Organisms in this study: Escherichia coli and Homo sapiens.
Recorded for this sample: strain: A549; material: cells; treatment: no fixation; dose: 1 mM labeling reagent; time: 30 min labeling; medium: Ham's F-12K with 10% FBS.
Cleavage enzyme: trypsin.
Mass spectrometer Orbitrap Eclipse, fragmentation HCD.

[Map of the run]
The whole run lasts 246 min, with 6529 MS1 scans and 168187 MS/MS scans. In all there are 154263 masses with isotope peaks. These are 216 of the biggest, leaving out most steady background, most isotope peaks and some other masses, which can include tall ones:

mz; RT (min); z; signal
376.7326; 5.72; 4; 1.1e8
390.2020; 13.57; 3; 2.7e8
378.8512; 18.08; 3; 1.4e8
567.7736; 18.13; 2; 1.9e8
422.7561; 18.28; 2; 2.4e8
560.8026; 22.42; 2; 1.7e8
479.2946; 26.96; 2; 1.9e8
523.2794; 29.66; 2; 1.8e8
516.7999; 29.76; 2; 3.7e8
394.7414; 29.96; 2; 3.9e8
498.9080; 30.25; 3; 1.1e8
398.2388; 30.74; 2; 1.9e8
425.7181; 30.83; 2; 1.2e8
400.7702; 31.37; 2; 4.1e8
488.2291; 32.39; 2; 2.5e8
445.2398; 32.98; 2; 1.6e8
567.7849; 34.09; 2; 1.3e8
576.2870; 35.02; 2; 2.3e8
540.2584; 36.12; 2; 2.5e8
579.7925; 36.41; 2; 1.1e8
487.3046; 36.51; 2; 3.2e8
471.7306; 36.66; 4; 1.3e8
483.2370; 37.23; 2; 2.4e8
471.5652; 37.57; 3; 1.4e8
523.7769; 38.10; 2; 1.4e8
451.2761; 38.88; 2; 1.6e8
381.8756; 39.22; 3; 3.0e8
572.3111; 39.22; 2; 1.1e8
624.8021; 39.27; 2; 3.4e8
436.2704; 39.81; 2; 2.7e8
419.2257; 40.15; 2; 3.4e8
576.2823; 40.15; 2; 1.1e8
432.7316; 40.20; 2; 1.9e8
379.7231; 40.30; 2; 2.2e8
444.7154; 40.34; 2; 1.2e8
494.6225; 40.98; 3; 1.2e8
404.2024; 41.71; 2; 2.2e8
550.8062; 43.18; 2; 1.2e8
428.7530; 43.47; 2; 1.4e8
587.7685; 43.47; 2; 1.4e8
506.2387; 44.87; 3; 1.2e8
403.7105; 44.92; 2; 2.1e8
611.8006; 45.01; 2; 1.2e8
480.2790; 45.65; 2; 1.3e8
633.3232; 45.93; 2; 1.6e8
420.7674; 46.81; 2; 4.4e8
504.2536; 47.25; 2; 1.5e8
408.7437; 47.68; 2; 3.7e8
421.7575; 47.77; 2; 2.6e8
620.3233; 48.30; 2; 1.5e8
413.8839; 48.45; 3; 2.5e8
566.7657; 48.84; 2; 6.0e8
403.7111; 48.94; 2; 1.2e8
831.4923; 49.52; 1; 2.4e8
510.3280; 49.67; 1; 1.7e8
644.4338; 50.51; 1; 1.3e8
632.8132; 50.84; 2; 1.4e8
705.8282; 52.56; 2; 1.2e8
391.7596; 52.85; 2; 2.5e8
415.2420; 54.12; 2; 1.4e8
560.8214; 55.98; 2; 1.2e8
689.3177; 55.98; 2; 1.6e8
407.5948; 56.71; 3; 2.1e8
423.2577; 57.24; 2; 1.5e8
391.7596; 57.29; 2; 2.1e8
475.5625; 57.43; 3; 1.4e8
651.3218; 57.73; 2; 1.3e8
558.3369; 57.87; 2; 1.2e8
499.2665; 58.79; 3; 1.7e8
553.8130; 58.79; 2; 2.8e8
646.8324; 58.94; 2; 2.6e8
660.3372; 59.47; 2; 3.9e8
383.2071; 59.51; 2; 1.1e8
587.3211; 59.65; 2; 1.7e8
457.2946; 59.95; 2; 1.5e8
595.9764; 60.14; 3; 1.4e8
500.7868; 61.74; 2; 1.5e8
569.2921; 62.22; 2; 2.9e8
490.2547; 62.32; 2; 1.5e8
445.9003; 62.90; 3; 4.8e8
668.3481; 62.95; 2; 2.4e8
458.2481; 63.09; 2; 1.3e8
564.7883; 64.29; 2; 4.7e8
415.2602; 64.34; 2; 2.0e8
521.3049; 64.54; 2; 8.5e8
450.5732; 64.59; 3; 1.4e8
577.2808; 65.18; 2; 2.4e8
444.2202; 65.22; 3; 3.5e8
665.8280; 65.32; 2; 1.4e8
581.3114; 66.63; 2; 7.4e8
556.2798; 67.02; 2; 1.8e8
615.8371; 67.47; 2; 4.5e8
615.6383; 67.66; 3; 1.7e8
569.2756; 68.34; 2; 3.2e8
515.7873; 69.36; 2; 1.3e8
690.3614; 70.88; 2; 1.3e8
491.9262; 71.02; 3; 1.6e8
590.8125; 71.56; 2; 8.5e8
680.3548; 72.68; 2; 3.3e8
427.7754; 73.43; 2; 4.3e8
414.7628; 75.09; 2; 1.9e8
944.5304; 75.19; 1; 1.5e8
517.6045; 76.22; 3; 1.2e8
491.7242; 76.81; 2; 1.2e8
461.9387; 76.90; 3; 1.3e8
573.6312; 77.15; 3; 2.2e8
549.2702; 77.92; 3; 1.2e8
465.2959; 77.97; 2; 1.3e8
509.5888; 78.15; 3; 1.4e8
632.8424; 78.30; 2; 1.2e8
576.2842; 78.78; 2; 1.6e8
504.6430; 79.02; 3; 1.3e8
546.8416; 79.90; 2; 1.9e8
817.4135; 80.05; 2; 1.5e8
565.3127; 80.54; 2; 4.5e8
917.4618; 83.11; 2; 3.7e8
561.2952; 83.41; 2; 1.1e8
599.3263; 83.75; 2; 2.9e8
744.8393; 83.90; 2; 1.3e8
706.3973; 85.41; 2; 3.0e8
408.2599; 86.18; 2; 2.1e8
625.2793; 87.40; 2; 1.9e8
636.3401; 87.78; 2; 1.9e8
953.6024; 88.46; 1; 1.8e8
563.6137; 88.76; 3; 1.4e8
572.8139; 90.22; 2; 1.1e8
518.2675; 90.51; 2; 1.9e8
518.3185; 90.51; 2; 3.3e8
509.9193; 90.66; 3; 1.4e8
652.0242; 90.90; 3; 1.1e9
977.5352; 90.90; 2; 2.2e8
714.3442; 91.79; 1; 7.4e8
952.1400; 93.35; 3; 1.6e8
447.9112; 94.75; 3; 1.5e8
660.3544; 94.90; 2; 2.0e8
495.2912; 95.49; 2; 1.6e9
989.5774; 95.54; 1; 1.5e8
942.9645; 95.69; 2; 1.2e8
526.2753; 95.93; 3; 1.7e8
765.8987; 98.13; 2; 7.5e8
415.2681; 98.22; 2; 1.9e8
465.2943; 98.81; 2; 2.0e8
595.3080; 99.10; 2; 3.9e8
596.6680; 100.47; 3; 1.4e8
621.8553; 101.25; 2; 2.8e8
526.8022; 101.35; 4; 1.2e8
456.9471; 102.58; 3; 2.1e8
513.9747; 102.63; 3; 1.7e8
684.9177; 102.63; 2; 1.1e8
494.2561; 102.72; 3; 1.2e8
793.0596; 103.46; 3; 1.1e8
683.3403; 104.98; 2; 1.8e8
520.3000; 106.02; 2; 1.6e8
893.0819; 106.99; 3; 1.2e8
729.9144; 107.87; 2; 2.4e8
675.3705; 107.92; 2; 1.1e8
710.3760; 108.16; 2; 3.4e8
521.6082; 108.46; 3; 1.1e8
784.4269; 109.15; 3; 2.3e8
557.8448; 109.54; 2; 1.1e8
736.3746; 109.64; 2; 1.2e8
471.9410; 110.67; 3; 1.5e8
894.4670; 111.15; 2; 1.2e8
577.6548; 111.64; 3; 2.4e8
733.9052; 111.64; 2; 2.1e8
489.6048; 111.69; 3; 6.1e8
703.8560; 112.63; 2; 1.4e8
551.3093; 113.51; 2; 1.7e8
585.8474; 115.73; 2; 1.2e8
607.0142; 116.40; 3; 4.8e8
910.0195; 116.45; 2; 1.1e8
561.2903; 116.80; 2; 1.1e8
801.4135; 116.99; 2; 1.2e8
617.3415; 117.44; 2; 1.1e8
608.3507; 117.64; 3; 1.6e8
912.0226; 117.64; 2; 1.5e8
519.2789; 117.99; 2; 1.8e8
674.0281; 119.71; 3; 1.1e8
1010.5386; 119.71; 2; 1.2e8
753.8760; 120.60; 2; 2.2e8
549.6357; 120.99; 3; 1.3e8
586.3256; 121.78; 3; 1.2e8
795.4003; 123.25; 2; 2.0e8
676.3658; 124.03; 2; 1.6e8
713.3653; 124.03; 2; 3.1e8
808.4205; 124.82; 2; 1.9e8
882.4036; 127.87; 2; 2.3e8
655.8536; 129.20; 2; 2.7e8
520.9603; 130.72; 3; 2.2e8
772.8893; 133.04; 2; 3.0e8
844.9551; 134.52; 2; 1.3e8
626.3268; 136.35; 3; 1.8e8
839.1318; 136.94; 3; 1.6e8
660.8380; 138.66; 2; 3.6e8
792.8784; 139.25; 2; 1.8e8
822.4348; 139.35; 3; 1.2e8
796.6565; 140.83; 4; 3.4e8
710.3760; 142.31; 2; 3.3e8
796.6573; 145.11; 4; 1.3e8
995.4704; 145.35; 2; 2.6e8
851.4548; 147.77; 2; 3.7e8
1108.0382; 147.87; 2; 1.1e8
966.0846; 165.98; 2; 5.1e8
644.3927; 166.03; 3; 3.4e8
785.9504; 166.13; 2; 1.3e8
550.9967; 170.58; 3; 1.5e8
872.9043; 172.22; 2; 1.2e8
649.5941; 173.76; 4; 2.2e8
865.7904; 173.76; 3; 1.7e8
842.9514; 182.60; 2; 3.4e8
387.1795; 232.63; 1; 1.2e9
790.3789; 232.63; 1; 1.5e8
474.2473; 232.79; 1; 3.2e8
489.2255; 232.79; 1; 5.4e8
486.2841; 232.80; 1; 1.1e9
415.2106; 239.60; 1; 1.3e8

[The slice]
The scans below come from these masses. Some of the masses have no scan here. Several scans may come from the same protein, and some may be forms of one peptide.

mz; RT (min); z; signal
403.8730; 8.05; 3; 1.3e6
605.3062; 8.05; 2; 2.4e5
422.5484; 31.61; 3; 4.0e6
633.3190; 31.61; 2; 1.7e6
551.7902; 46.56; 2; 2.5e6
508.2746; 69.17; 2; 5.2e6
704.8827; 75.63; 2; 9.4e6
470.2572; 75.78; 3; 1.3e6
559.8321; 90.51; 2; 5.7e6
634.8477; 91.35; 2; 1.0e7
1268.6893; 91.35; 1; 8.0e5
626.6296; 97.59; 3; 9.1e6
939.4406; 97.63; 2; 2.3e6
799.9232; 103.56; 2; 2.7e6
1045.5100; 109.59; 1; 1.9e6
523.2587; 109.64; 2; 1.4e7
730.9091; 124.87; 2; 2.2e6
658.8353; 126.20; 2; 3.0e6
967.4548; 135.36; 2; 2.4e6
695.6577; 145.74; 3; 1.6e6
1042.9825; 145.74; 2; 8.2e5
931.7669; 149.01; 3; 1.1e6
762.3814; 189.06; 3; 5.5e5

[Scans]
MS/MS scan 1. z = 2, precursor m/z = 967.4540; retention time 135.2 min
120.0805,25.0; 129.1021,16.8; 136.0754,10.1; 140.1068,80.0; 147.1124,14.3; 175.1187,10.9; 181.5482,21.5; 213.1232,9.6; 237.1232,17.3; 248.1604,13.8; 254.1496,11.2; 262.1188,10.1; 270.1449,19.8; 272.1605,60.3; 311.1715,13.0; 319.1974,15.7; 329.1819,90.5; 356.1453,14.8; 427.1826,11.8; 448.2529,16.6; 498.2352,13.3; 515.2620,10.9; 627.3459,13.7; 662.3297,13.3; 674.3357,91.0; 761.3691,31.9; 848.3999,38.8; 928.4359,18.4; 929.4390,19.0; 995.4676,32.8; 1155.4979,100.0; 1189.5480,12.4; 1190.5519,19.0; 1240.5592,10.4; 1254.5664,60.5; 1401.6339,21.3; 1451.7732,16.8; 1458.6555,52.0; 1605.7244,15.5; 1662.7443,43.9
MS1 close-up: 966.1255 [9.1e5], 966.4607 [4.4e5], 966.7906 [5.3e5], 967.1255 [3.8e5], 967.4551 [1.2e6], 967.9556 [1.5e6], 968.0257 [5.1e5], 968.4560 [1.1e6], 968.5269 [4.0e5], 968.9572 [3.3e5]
Candidate: SK(prop)GFGFVC(cam)FSSPEEATK, probability 90%
Protein: Polyadenylate-binding protein 1 (PABPC1, P11940) (or a close relative)
Fragment matches: 120.0805 immonium F; 129.1021 y1-H2O; 147.1124 y1; 248.1604 y2; 254.1496 b2-H2O; 262.1188 int(GFG); 272.1605 b2; 311.1715 b3-H2O; 319.1974 y3; 329.1819 b3; 356.1453 int(PEE); 427.1826 int(PEEA); 498.2352 y9^2; 515.2620 b5-H2O; 662.3297 b6-H2O; 674.3357 y6; 761.3691 y7; 848.3999 y8; 995.4676 y9; 1155.4979 y10; 1254.5664 y11; 1401.6339 y12; 1458.6555 y13; 1605.7244 y14; 1662.7443 y15

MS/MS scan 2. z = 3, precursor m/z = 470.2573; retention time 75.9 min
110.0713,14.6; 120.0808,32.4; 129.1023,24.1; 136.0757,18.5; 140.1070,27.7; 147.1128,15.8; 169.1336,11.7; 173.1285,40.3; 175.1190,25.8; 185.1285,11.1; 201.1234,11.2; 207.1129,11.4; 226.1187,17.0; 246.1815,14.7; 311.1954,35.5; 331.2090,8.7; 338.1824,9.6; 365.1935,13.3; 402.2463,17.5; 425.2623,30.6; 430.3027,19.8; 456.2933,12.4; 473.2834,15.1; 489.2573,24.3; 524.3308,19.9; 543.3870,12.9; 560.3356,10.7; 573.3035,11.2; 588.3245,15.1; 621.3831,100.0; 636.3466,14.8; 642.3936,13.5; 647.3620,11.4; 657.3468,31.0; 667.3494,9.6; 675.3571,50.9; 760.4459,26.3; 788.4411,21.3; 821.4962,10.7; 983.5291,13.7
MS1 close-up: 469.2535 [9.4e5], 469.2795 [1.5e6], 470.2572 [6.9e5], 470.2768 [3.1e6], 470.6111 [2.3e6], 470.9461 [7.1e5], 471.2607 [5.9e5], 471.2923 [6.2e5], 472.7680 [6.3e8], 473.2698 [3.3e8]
Candidate: TVPQYK(prop)YAAGVR, probability 90%
Protein: Polyadenylate-binding protein 1 (PABPC1, P11940)
Fragment matches: 136.0757 immonium Y; 173.1285 a2; 175.1190 y1; 201.1234 b2; 331.2090 y3; 402.2463 y4; 473.2834 y5; 636.3466 y6; 983.5291 y8

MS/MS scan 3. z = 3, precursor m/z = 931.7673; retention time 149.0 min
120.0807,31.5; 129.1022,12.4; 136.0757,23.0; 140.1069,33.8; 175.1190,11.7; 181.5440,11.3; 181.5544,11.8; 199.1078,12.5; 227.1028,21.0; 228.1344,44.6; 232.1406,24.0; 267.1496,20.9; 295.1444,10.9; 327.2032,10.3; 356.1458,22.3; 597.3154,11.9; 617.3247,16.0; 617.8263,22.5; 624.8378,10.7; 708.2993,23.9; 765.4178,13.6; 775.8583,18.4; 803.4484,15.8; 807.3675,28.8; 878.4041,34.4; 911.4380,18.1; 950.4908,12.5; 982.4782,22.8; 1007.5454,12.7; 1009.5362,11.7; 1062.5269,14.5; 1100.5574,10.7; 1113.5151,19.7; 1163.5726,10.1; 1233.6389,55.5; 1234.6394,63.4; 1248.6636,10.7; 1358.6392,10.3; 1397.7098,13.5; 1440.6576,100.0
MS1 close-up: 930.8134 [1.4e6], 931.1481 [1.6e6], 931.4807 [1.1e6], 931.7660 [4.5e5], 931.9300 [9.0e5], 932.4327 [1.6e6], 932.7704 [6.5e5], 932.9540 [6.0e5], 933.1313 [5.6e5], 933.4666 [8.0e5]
Candidate: SKGFGFVC(cam)FSSPEEATK(cam)AVTEMNGR, probability 30%
Protein: Polyadenylate-binding protein 1 (PABPC1, P11940) (or a close relative), if the peptide is right
Fragment matches: 120.0807 immonium F; 175.1190 y1; 199.1078 b2-NH3; 232.1406 y2; 356.1458 int(PEE); 617.8263 y11^2; 1062.5269 y9; 1163.5726 y10; 1234.6394 y11

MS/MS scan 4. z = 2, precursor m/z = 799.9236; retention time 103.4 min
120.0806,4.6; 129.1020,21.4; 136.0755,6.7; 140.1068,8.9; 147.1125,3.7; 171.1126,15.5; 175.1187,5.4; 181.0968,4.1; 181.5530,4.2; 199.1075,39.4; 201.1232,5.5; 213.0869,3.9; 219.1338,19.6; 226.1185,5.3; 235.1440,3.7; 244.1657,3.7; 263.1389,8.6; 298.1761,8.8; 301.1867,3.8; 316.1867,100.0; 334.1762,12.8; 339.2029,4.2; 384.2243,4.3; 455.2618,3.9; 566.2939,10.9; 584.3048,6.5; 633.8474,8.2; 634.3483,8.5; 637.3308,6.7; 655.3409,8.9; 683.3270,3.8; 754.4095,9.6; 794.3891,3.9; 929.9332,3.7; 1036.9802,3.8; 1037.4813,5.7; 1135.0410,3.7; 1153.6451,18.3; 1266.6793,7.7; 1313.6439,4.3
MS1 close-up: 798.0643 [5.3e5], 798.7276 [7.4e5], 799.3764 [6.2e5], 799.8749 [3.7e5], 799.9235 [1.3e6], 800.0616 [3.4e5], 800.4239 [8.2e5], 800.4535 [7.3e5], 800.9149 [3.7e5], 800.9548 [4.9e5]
Candidate: EAAQK(prop)AVNSATGVPTV, probability 40%
Protein: Polyadenylate-binding protein 1 (PABPC1, P11940), if the peptide is right
Fragment matches: 171.1126 int(AV); 181.0968 int(PT-H2O); 199.1075 int(PT); 201.1232 y2-H2O; 219.1338 y2; 298.1761 y3-H2O; 316.1867 y3; 384.2243 int(AQK(prop)); 455.2618 int(AAQK(prop)); 566.2939 b5-H2O; 584.3048 b5; 637.3308 b6-H2O; 655.3409 b6; 754.4095 b7

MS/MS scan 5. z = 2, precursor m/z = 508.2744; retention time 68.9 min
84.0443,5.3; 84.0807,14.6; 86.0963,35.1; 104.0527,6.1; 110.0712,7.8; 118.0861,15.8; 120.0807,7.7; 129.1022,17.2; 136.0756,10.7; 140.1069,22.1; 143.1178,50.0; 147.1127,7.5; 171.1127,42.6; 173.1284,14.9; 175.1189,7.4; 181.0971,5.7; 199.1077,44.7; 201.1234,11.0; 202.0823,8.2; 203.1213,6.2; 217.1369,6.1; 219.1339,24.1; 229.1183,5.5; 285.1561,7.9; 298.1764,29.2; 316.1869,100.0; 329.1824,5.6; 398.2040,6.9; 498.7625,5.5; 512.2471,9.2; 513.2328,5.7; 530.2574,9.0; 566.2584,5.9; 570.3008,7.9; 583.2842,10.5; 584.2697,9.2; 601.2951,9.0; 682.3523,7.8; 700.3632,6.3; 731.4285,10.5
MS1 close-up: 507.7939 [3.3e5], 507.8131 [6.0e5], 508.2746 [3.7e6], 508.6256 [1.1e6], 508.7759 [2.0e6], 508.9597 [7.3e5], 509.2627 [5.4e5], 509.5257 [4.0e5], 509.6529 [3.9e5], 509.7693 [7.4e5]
Candidate: AVNSATGVPTV, probability 99%
Protein: Polyadenylate-binding protein 1 (PABPC1, P11940) (or a close relative)
Fragment matches: 118.0861 y1; 143.1178 a2; 171.1127 b2; 181.0971 int(PT-H2O); 199.1077 int(PT); 201.1234 y2-H2O; 202.0823 int(NS); 219.1339 y2; 285.1561 b3; 298.1764 y3-H2O; 316.1869 y3; 329.1824 int(ATGV); 583.2842 b7-H2O; 584.2697 b7-NH3; 601.2951 b7; 682.3523 b8-H2O; 700.3632 b8

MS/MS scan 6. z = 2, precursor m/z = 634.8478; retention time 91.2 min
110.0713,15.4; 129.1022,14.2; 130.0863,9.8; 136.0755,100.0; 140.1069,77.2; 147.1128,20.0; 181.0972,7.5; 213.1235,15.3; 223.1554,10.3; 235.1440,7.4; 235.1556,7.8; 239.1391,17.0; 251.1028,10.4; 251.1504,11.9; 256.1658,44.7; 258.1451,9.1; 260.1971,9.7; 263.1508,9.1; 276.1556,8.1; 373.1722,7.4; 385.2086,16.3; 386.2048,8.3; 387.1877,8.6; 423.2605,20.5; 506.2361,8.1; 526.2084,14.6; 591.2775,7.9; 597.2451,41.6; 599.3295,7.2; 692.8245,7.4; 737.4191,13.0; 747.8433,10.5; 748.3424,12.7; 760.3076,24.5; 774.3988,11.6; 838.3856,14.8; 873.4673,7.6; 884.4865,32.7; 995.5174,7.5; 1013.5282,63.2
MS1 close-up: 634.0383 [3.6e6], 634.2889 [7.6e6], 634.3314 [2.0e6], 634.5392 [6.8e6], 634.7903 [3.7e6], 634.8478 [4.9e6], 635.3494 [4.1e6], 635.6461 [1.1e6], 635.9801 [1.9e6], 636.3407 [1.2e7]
Candidate: AK(prop)EFTNVYIK, probability 90%
Protein: Polyadenylate-binding protein 1 (PABPC1, P11940) (or a close relative)
Fragment matches: 129.1022 y1-H2O; 130.0863 y1-NH3; 136.0755 immonium Y; 147.1128 y1; 239.1391 b2-NH3; 256.1658 b2; 260.1971 y2; 385.2086 b3; 423.2605 y3; 599.3295 y9^2; 737.4191 y6; 884.4865 y7; 995.5174 y8-H2O; 1013.5282 y8

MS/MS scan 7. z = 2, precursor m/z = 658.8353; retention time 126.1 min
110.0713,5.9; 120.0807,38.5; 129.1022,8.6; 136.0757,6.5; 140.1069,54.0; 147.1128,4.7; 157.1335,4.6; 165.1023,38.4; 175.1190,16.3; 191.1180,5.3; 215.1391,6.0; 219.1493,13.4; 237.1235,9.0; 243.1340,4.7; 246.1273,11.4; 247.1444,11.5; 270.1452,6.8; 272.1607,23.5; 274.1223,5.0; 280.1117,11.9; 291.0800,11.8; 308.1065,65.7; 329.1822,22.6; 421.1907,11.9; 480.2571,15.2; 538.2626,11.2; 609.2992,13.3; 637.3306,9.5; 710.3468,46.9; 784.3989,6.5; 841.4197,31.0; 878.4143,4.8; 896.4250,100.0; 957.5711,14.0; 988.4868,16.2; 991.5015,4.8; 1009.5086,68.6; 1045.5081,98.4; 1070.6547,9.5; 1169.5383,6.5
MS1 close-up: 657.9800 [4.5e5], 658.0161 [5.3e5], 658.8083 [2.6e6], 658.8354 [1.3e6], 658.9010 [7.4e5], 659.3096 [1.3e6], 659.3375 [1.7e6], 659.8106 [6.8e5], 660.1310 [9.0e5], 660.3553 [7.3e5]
Candidate: SK(prop)GFGFVSFER, probability 85%
Protein: Polyadenylate-binding protein 1 (PABPC1, P11940) (or a close relative)
Fragment matches: 120.0807 immonium F; 175.1190 y1; 272.1607 b2; 329.1822 b3; 538.2626 y4; 637.3306 y5; 784.3989 y6; 841.4197 y7; 988.4868 y8; 1045.5081 y9

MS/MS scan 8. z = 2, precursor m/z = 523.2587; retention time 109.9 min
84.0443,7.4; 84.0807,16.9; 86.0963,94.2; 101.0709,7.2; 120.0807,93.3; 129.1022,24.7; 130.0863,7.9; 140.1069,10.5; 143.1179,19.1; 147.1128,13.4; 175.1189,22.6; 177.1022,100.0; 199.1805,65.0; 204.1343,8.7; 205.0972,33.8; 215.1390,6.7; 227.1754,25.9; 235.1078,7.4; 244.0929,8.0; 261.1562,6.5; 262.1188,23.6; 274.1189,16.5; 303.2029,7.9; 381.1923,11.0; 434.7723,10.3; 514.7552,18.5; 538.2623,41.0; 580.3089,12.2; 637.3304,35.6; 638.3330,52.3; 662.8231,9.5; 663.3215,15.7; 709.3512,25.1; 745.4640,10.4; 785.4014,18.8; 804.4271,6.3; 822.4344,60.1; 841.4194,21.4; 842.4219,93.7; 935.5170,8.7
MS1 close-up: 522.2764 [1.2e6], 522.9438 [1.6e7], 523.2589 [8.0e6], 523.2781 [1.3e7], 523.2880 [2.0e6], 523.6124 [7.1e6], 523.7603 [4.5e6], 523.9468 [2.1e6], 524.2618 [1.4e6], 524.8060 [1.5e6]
Relative to scan 7, the neutral mass is about 271.15 Da lighter. The peaks in common include that scan's y1, y4, y5 and y7.
Candidate: GFGFVSFER, probability 99%
Protein: Polyadenylate-binding protein 1 (PABPC1, P11940) (or a close relative)
Fragment matches: 84.0443 immonium E-H2O; 120.0807 immonium F; 175.1189 y1; 177.1022 a2; 205.0972 b2; 262.1188 b3; 538.2623 y4; 637.3304 y5; 841.4194 y7

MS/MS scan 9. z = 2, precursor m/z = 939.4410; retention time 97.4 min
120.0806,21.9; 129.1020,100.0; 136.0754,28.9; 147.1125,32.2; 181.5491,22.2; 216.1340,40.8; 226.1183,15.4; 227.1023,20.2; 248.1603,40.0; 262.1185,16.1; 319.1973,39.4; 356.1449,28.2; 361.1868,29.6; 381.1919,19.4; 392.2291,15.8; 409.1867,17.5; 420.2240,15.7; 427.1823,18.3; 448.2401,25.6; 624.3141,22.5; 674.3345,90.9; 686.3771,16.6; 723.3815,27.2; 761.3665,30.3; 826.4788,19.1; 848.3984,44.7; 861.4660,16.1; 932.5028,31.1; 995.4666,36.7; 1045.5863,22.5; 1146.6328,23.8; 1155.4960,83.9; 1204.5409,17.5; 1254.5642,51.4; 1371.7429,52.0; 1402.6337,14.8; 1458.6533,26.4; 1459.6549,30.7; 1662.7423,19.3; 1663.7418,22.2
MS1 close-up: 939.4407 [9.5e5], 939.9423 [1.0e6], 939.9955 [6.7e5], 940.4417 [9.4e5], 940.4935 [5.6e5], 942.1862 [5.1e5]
Compared with scan 1, the neutral mass is about 56.03 Da lighter. Recurring here: that scan's y6, y7, y8, y9, y10, y11, y13 and y15. Shifted by that mass: scan 1's b2 to 216.1340.
Candidate: SKGFGFVC(cam)FSSPEEATK, probability 99%
Protein: Polyadenylate-binding protein 1 (PABPC1, P11940) (or a close relative)
Fragment matches: 120.0806 immonium F; 129.1020 y1-H2O; 147.1125 y1; 216.1340 b2; 227.1023 int(PE); 248.1603 y2; 262.1185 int(GFG); 319.1973 y3; 356.1449 int(PEE); 392.2291 a4; 409.1867 int(GFGF); 420.2240 b4; 427.1823 int(PEEA); 448.2401 y4; 624.3141 b6; 674.3345 y6; 723.3815 b7; 761.3665 y7; 848.3984 y8; 995.4666 y9; 1155.4960 y10; 1204.5409 b11; 1254.5642 y11; 1458.6533 y13; 1459.6549 y13 M+1; 1662.7423 y15; 1663.7418 y15 M+1

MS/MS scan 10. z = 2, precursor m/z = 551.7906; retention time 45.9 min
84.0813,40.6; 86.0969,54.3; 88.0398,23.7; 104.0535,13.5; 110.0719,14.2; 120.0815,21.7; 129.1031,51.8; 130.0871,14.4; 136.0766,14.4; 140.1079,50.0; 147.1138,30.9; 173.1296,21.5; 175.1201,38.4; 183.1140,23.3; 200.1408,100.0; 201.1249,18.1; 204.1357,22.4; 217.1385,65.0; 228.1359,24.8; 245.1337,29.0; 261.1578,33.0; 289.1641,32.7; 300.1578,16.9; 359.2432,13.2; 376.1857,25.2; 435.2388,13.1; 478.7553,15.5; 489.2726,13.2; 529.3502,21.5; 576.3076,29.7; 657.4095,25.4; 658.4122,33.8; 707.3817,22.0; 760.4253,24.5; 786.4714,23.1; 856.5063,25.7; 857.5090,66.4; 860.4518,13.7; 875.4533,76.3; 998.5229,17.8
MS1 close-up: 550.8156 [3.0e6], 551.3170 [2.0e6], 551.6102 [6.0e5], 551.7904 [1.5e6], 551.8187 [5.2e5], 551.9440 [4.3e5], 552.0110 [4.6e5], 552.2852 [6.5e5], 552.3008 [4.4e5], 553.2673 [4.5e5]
Candidate: NLDK(prop)SIDNK, probability 90%
Protein: Polyadenylate-binding protein 1 (PABPC1, P11940) (or a close relative)
Fragment matches: 84.0813 immonium K-NH3; 86.0969 immonium L/I; 88.0398 immonium D; 129.1031 y1-H2O; 130.0871 y1-NH3; 147.1138 y1; 200.1408 a2; 228.1359 b2; 261.1578 y2; 376.1857 y3; 489.2726 y4; 576.3076 y5; 760.4253 y6; 875.4533 y7

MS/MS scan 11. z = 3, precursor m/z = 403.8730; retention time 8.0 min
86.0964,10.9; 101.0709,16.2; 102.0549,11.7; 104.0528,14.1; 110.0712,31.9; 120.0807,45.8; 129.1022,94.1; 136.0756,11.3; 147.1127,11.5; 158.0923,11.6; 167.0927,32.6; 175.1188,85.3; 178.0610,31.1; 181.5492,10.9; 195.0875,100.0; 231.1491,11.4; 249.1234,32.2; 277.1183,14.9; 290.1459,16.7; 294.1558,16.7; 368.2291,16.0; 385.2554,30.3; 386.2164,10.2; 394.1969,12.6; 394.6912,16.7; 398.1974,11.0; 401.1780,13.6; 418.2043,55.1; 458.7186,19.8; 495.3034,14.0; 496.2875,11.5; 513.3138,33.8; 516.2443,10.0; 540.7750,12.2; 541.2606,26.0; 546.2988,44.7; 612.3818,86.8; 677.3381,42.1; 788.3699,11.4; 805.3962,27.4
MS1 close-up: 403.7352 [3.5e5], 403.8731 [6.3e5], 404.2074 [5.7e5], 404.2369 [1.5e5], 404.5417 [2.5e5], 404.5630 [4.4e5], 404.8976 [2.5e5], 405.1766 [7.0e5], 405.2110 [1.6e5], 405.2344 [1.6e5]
Candidate: KFEQMKQDR, probability 99%
Protein: Polyadenylate-binding protein 1 (PABPC1, P11940)
Fragment matches: 101.0709 immonium Q; 102.0549 immonium E; 104.0528 immonium M; 120.0807 immonium F; 158.0923 y1-NH3; 175.1188 y1; 249.1234 int(FE-CO); 277.1183 int(FE); 290.1459 y2; 394.1969 y6-H2O^2; 394.6912 y6-NH3^2; 398.1974 parent-NH3^3; 401.1780 y3-NH3; 418.2043 y3; 458.7186 y7-H2O^2; 516.2443 b4-NH3; 541.2606 y8^2; 546.2988 y4; 677.3381 y5; 788.3699 y6-NH3; 805.3962 y6
Another precursor seems to contribute: GHVQPIR (2+), giving 195.0875 b2; 294.1558 b3; 385.2554 y3; 513.3138 y4; 612.3818 y5

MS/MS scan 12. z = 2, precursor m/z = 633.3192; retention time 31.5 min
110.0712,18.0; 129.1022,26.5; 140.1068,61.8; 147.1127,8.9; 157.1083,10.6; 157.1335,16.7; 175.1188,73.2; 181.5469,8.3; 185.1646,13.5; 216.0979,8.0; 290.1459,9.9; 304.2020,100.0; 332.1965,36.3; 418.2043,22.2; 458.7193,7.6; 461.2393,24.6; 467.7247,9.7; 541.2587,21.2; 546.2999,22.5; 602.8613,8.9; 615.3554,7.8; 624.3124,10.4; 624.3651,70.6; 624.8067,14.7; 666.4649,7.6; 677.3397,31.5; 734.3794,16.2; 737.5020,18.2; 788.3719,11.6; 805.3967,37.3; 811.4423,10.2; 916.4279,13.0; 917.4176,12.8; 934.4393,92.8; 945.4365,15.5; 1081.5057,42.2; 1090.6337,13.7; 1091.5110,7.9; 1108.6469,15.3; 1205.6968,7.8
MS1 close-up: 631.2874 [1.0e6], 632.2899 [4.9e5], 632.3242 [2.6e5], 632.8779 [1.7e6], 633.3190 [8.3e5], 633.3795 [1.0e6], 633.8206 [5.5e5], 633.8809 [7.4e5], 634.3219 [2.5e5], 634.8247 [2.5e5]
Relative to scan 11, this peptide measures about 56.03 Da heavier. The peaks in common include that scan's y1, y2, y3, y4, y5, y6 and y8^2.
Candidate: K(prop)FEQMKQDR, probability 90%
Protein: Polyadenylate-binding protein 1 (PABPC1, P11940)
Fragment matches: 157.1083 y1-H2O; 157.1335 a1; 175.1188 y1; 290.1459 y2; 304.2020 a2; 332.1965 b2; 418.2043 y3; 458.7193 y7-H2O^2; 461.2393 b3; 467.7247 y7^2; 541.2587 y8^2; 546.2999 y4; 624.3124 parent-H2O^2; 624.8067 parent-NH3^2; 677.3397 y5; 788.3719 y6-NH3; 805.3967 y6; 916.4279 y7-H2O; 917.4176 y7-NH3; 934.4393 y7; 1081.5057 y8; 1091.5110 b8

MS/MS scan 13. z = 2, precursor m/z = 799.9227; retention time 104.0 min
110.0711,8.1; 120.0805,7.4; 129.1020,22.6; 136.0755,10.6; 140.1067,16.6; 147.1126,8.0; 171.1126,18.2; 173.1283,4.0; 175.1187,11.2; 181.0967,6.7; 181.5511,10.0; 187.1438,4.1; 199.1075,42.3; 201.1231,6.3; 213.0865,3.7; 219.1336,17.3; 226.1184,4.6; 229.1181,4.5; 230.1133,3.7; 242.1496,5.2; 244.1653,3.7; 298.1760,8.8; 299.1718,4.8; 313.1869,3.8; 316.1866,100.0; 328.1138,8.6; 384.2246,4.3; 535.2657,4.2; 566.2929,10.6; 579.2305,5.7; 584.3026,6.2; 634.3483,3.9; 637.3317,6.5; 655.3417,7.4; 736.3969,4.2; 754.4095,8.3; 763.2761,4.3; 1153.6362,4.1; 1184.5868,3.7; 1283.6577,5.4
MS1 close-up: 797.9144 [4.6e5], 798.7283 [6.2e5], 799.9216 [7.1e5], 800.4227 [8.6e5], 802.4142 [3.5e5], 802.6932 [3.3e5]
Candidate: EAAQK(prop)AVNSATGVPTV, probability 40%
Protein: Polyadenylate-binding protein 1 (PABPC1, P11940), if the peptide is right
Fragment matches: 171.1126 int(AV); 181.0967 int(PT-H2O); 199.1075 int(PT); 201.1231 y2-H2O; 219.1336 y2; 230.1133 int(ATG); 298.1760 y3-H2O; 313.1869 int(QK(prop)); 316.1866 y3; 384.2246 int(AQK(prop)); 566.2929 b5-H2O; 584.3026 b5; 637.3317 b6-H2O; 655.3417 b6; 736.3969 b7-H2O; 754.4095 b7; 1184.5868 b12; 1283.6577 b13

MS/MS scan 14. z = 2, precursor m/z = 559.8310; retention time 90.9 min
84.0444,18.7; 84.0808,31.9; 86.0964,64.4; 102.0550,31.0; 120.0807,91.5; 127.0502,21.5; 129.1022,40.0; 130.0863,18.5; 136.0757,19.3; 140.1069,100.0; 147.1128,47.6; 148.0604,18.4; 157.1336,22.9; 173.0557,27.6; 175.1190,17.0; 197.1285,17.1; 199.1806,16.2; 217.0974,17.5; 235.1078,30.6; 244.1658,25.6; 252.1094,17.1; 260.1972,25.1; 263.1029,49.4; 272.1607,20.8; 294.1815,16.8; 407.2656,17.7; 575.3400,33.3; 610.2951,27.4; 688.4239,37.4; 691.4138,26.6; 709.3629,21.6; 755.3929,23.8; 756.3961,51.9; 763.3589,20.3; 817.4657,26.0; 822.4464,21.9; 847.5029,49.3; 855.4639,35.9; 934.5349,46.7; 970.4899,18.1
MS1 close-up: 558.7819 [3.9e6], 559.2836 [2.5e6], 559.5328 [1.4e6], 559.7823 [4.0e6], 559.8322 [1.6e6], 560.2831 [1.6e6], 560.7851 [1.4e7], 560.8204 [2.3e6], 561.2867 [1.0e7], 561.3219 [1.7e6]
Candidate: K(prop)SGVGNIFIK, probability 85% / (prop)-KSGVGNIFIK, probability 5%
Too few site-determining ions to place the modification firmly.
Protein: Polyadenylate-binding protein 1 (PABPC1, P11940) (or a close relative)
Fragment matches (best match): 84.0808 immonium K-NH3; 86.0964 immonium L/I; 120.0807 immonium F; 129.1022 y1-H2O; 130.0863 y1-NH3; 147.1128 y1; 157.1336 a1; 244.1658 a2; 260.1972 y2; 272.1607 b2; 407.2656 y3; 691.4138 y6; 847.5029 y8; 934.5349 y9

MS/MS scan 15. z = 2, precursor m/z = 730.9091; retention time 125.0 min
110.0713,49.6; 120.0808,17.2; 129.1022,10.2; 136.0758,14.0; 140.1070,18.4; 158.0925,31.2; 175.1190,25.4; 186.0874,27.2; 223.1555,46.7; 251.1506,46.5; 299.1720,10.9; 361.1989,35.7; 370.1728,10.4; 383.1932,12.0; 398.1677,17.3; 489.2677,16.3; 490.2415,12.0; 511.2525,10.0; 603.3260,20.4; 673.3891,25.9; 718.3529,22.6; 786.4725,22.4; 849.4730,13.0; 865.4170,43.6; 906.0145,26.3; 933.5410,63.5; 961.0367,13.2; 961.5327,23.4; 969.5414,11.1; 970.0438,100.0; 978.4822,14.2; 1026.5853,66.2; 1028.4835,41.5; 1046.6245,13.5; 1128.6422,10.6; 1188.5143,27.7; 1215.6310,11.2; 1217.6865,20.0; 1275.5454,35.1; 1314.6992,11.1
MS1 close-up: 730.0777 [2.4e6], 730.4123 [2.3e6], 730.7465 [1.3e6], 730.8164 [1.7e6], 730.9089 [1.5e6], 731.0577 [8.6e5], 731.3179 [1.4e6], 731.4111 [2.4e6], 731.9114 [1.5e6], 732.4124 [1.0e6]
Candidate: SGVGNIFIK(prop)NLDK, probability 90%
Protein: Polyadenylate-binding protein 1 (PABPC1, P11940) (or a close relative)
Fragment matches: 120.0808 immonium F; 129.1022 y1-H2O; 398.1677 b5-NH3; 489.2677 y4; 511.2525 b6-NH3; 673.3891 y5; 786.4725 y6; 933.5410 y7; 1046.6245 y8; 1217.6865 y10; 1314.6992 b12

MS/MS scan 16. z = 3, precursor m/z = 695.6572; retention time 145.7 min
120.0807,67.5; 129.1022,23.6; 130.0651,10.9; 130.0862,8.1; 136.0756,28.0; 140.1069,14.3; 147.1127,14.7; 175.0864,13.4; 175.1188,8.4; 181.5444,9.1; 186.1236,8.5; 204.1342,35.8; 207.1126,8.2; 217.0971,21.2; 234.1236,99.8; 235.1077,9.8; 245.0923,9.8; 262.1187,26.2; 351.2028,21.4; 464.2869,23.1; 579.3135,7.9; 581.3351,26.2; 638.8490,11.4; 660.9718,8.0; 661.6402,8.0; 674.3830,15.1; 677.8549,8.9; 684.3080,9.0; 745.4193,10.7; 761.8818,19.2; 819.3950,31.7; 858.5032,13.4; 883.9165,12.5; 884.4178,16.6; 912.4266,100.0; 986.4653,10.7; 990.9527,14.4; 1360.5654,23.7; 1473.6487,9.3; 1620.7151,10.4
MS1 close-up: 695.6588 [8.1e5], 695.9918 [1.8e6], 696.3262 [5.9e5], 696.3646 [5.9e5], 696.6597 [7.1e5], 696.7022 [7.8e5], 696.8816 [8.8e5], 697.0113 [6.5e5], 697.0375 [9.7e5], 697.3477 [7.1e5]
Candidate: NFGEDMDDERLK(prop)DLFGK, probability 85%
Protein: Polyadenylate-binding protein 1 (PABPC1, P11940) (or a close relative)
Fragment matches: 120.0807 immonium F; 129.1022 y1-H2O; 130.0862 y1-NH3; 147.1127 y1; 186.1236 y2-H2O; 204.1342 y2; 234.1236 a2; 245.0923 b2-NH3; 262.1187 b2; 351.2028 y3; 464.2869 y4; 579.3135 y5; 581.3351 y9^2; 638.8490 y10^2; 745.4193 y6-H2O; 761.8818 y12^2; 819.3950 y13^2; 858.5032 y7-H2O; 883.9165 y14^2; 884.4178 y14^2 M+1; 912.4266 y15^2

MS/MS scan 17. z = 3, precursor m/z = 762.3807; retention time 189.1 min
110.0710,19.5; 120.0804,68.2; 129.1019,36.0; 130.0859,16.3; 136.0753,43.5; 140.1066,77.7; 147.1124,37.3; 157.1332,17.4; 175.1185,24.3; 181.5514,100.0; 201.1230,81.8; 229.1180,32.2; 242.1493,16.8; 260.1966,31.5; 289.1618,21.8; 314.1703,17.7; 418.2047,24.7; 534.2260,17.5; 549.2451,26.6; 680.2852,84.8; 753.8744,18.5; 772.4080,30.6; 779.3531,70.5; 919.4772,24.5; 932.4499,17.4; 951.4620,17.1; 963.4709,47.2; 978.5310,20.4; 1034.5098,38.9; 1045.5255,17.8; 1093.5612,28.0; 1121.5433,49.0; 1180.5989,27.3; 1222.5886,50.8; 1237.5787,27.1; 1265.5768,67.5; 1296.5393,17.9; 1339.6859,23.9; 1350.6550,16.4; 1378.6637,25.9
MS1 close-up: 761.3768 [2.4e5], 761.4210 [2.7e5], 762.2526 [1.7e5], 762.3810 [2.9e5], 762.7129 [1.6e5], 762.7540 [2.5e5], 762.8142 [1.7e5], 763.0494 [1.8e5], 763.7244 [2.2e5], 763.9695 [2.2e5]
Candidate: K(prop)EFSPFGTITSAK(prop)VMMEGGR, probability 60% / (prop)-KEFSPFGTITSAK(prop)VMMEGGR, probability 20%
Too few site-determining ions to place the modification firmly.
Protein: Polyadenylate-binding protein 1 (PABPC1, P11940), if the peptide is right
Fragment matches (best match): 120.0804 immonium F; 157.1332 a1; 175.1185 y1; 289.1618 y3; 314.1703 b2; 418.2047 y4; 549.2451 y5; 680.2852 y6; 779.3531 y7; 932.4499 b8-H2O; 963.4709 y8; 1034.5098 y9; 1045.5255 b9-H2O; 1121.5433 y10; 1222.5886 y11

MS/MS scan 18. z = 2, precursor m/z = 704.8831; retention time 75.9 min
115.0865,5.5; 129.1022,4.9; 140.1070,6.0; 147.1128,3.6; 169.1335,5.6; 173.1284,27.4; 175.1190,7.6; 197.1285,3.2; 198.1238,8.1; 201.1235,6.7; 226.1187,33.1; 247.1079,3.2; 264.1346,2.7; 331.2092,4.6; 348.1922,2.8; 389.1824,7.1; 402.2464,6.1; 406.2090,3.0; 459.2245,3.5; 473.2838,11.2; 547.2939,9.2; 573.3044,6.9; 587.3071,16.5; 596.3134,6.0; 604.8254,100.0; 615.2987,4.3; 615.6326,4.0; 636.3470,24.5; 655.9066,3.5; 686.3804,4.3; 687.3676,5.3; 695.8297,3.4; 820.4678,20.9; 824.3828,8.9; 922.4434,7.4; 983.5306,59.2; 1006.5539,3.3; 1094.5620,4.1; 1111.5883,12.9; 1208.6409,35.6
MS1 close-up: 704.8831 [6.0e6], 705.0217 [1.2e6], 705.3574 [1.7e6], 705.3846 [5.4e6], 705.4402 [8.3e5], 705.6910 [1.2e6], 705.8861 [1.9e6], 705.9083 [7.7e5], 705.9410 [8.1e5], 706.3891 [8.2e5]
Same neutral mass as scan 2, at another charge and at about the same time. The peaks in common include that scan's b2, y1, y3, y4, y5, y6 and y8.
Candidate: TVPQYK(prop)YAAGVR, probability 90%
Protein: Polyadenylate-binding protein 1 (PABPC1, P11940)
Fragment matches: 169.1335 int(VP-CO); 173.1284 a2; 175.1190 y1; 197.1285 int(VP); 198.1238 int(PQ-CO); 201.1235 b2; 226.1187 int(PQ); 331.2092 y3; 348.1922 int(YK(prop)); 389.1824 int(PQY); 402.2464 y4; 473.2838 y5; 573.3044 int(PQYK(prop)); 596.3134 y10-NH3^2; 604.8254 y10^2; 636.3470 y6; 820.4678 y7; 983.5306 y8; 1094.5620 y9-NH3; 1111.5883 y9; 1208.6409 y10

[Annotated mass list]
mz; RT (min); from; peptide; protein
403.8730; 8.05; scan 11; KFEQMKQDR; PABPC1
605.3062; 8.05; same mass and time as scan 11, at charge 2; KFEQMKQDR; PABPC1
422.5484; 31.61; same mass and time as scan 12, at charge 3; K(prop)FEQMKQDR; PABPC1
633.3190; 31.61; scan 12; K(prop)FEQMKQDR; PABPC1
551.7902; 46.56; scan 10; NLDK(prop)SIDNK; PABPC1 (or a close relative)
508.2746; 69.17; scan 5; AVNSATGVPTV; PABPC1 (or a close relative)
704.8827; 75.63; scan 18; TVPQYK(prop)YAAGVR; PABPC1
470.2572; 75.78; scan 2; TVPQYK(prop)YAAGVR; PABPC1
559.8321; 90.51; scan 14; K(prop)SGVGNIFIK (site uncertain); PABPC1 (or a close relative)
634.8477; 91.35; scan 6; AK(prop)EFTNVYIK; PABPC1 (or a close relative)
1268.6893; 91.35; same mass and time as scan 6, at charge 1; AK(prop)EFTNVYIK; PABPC1 (or a close relative)
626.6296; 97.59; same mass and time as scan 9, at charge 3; SKGFGFVC(cam)FSSPEEATK; PABPC1 (or a close relative)
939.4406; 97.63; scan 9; SKGFGFVC(cam)FSSPEEATK; PABPC1 (or a close relative)
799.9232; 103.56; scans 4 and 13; EAAQK(prop)AVNSATGVPTV (only a guess); PABPC1, if the peptide is right
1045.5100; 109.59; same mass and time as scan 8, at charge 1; GFGFVSFER; PABPC1 (or a close relative)
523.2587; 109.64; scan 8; GFGFVSFER; PABPC1 (or a close relative)
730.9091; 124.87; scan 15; SGVGNIFIK(prop)NLDK; PABPC1 (or a close relative)
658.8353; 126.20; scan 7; SK(prop)GFGFVSFER; PABPC1 (or a close relative)
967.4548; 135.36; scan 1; SK(prop)GFGFVC(cam)FSSPEEATK; PABPC1 (or a close relative)
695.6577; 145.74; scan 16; NFGEDMDDERLK(prop)DLFGK; PABPC1 (or a close relative)
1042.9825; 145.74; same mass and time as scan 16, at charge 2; NFGEDMDDERLK(prop)DLFGK; PABPC1 (or a close relative)
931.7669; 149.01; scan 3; SKGFGFVC(cam)FSSPEEATK(cam)AVTEMNGR (only a guess); PABPC1 (or a close relative), if the peptide is right
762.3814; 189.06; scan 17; K(prop)EFSPFGTITSAK(prop)VMMEGGR (uncertain); PABPC1, if the peptide is right

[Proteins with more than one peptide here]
- Scans 1, 2, 5, 6, 7, 8, 9, 10, 11, 12, 14, 15, 16 and 18: 11 peptides of Polyadenylate-binding protein 1 (PABPC1, P11940). These scans cover residues 95-113, 187-213, 230-240, 279-287, 332-348, 507-518 and 626-636 of its 636 residues. 9 of the peptides could also come from a close relative. Scans 3, 4, 13 and 17 may belong here too.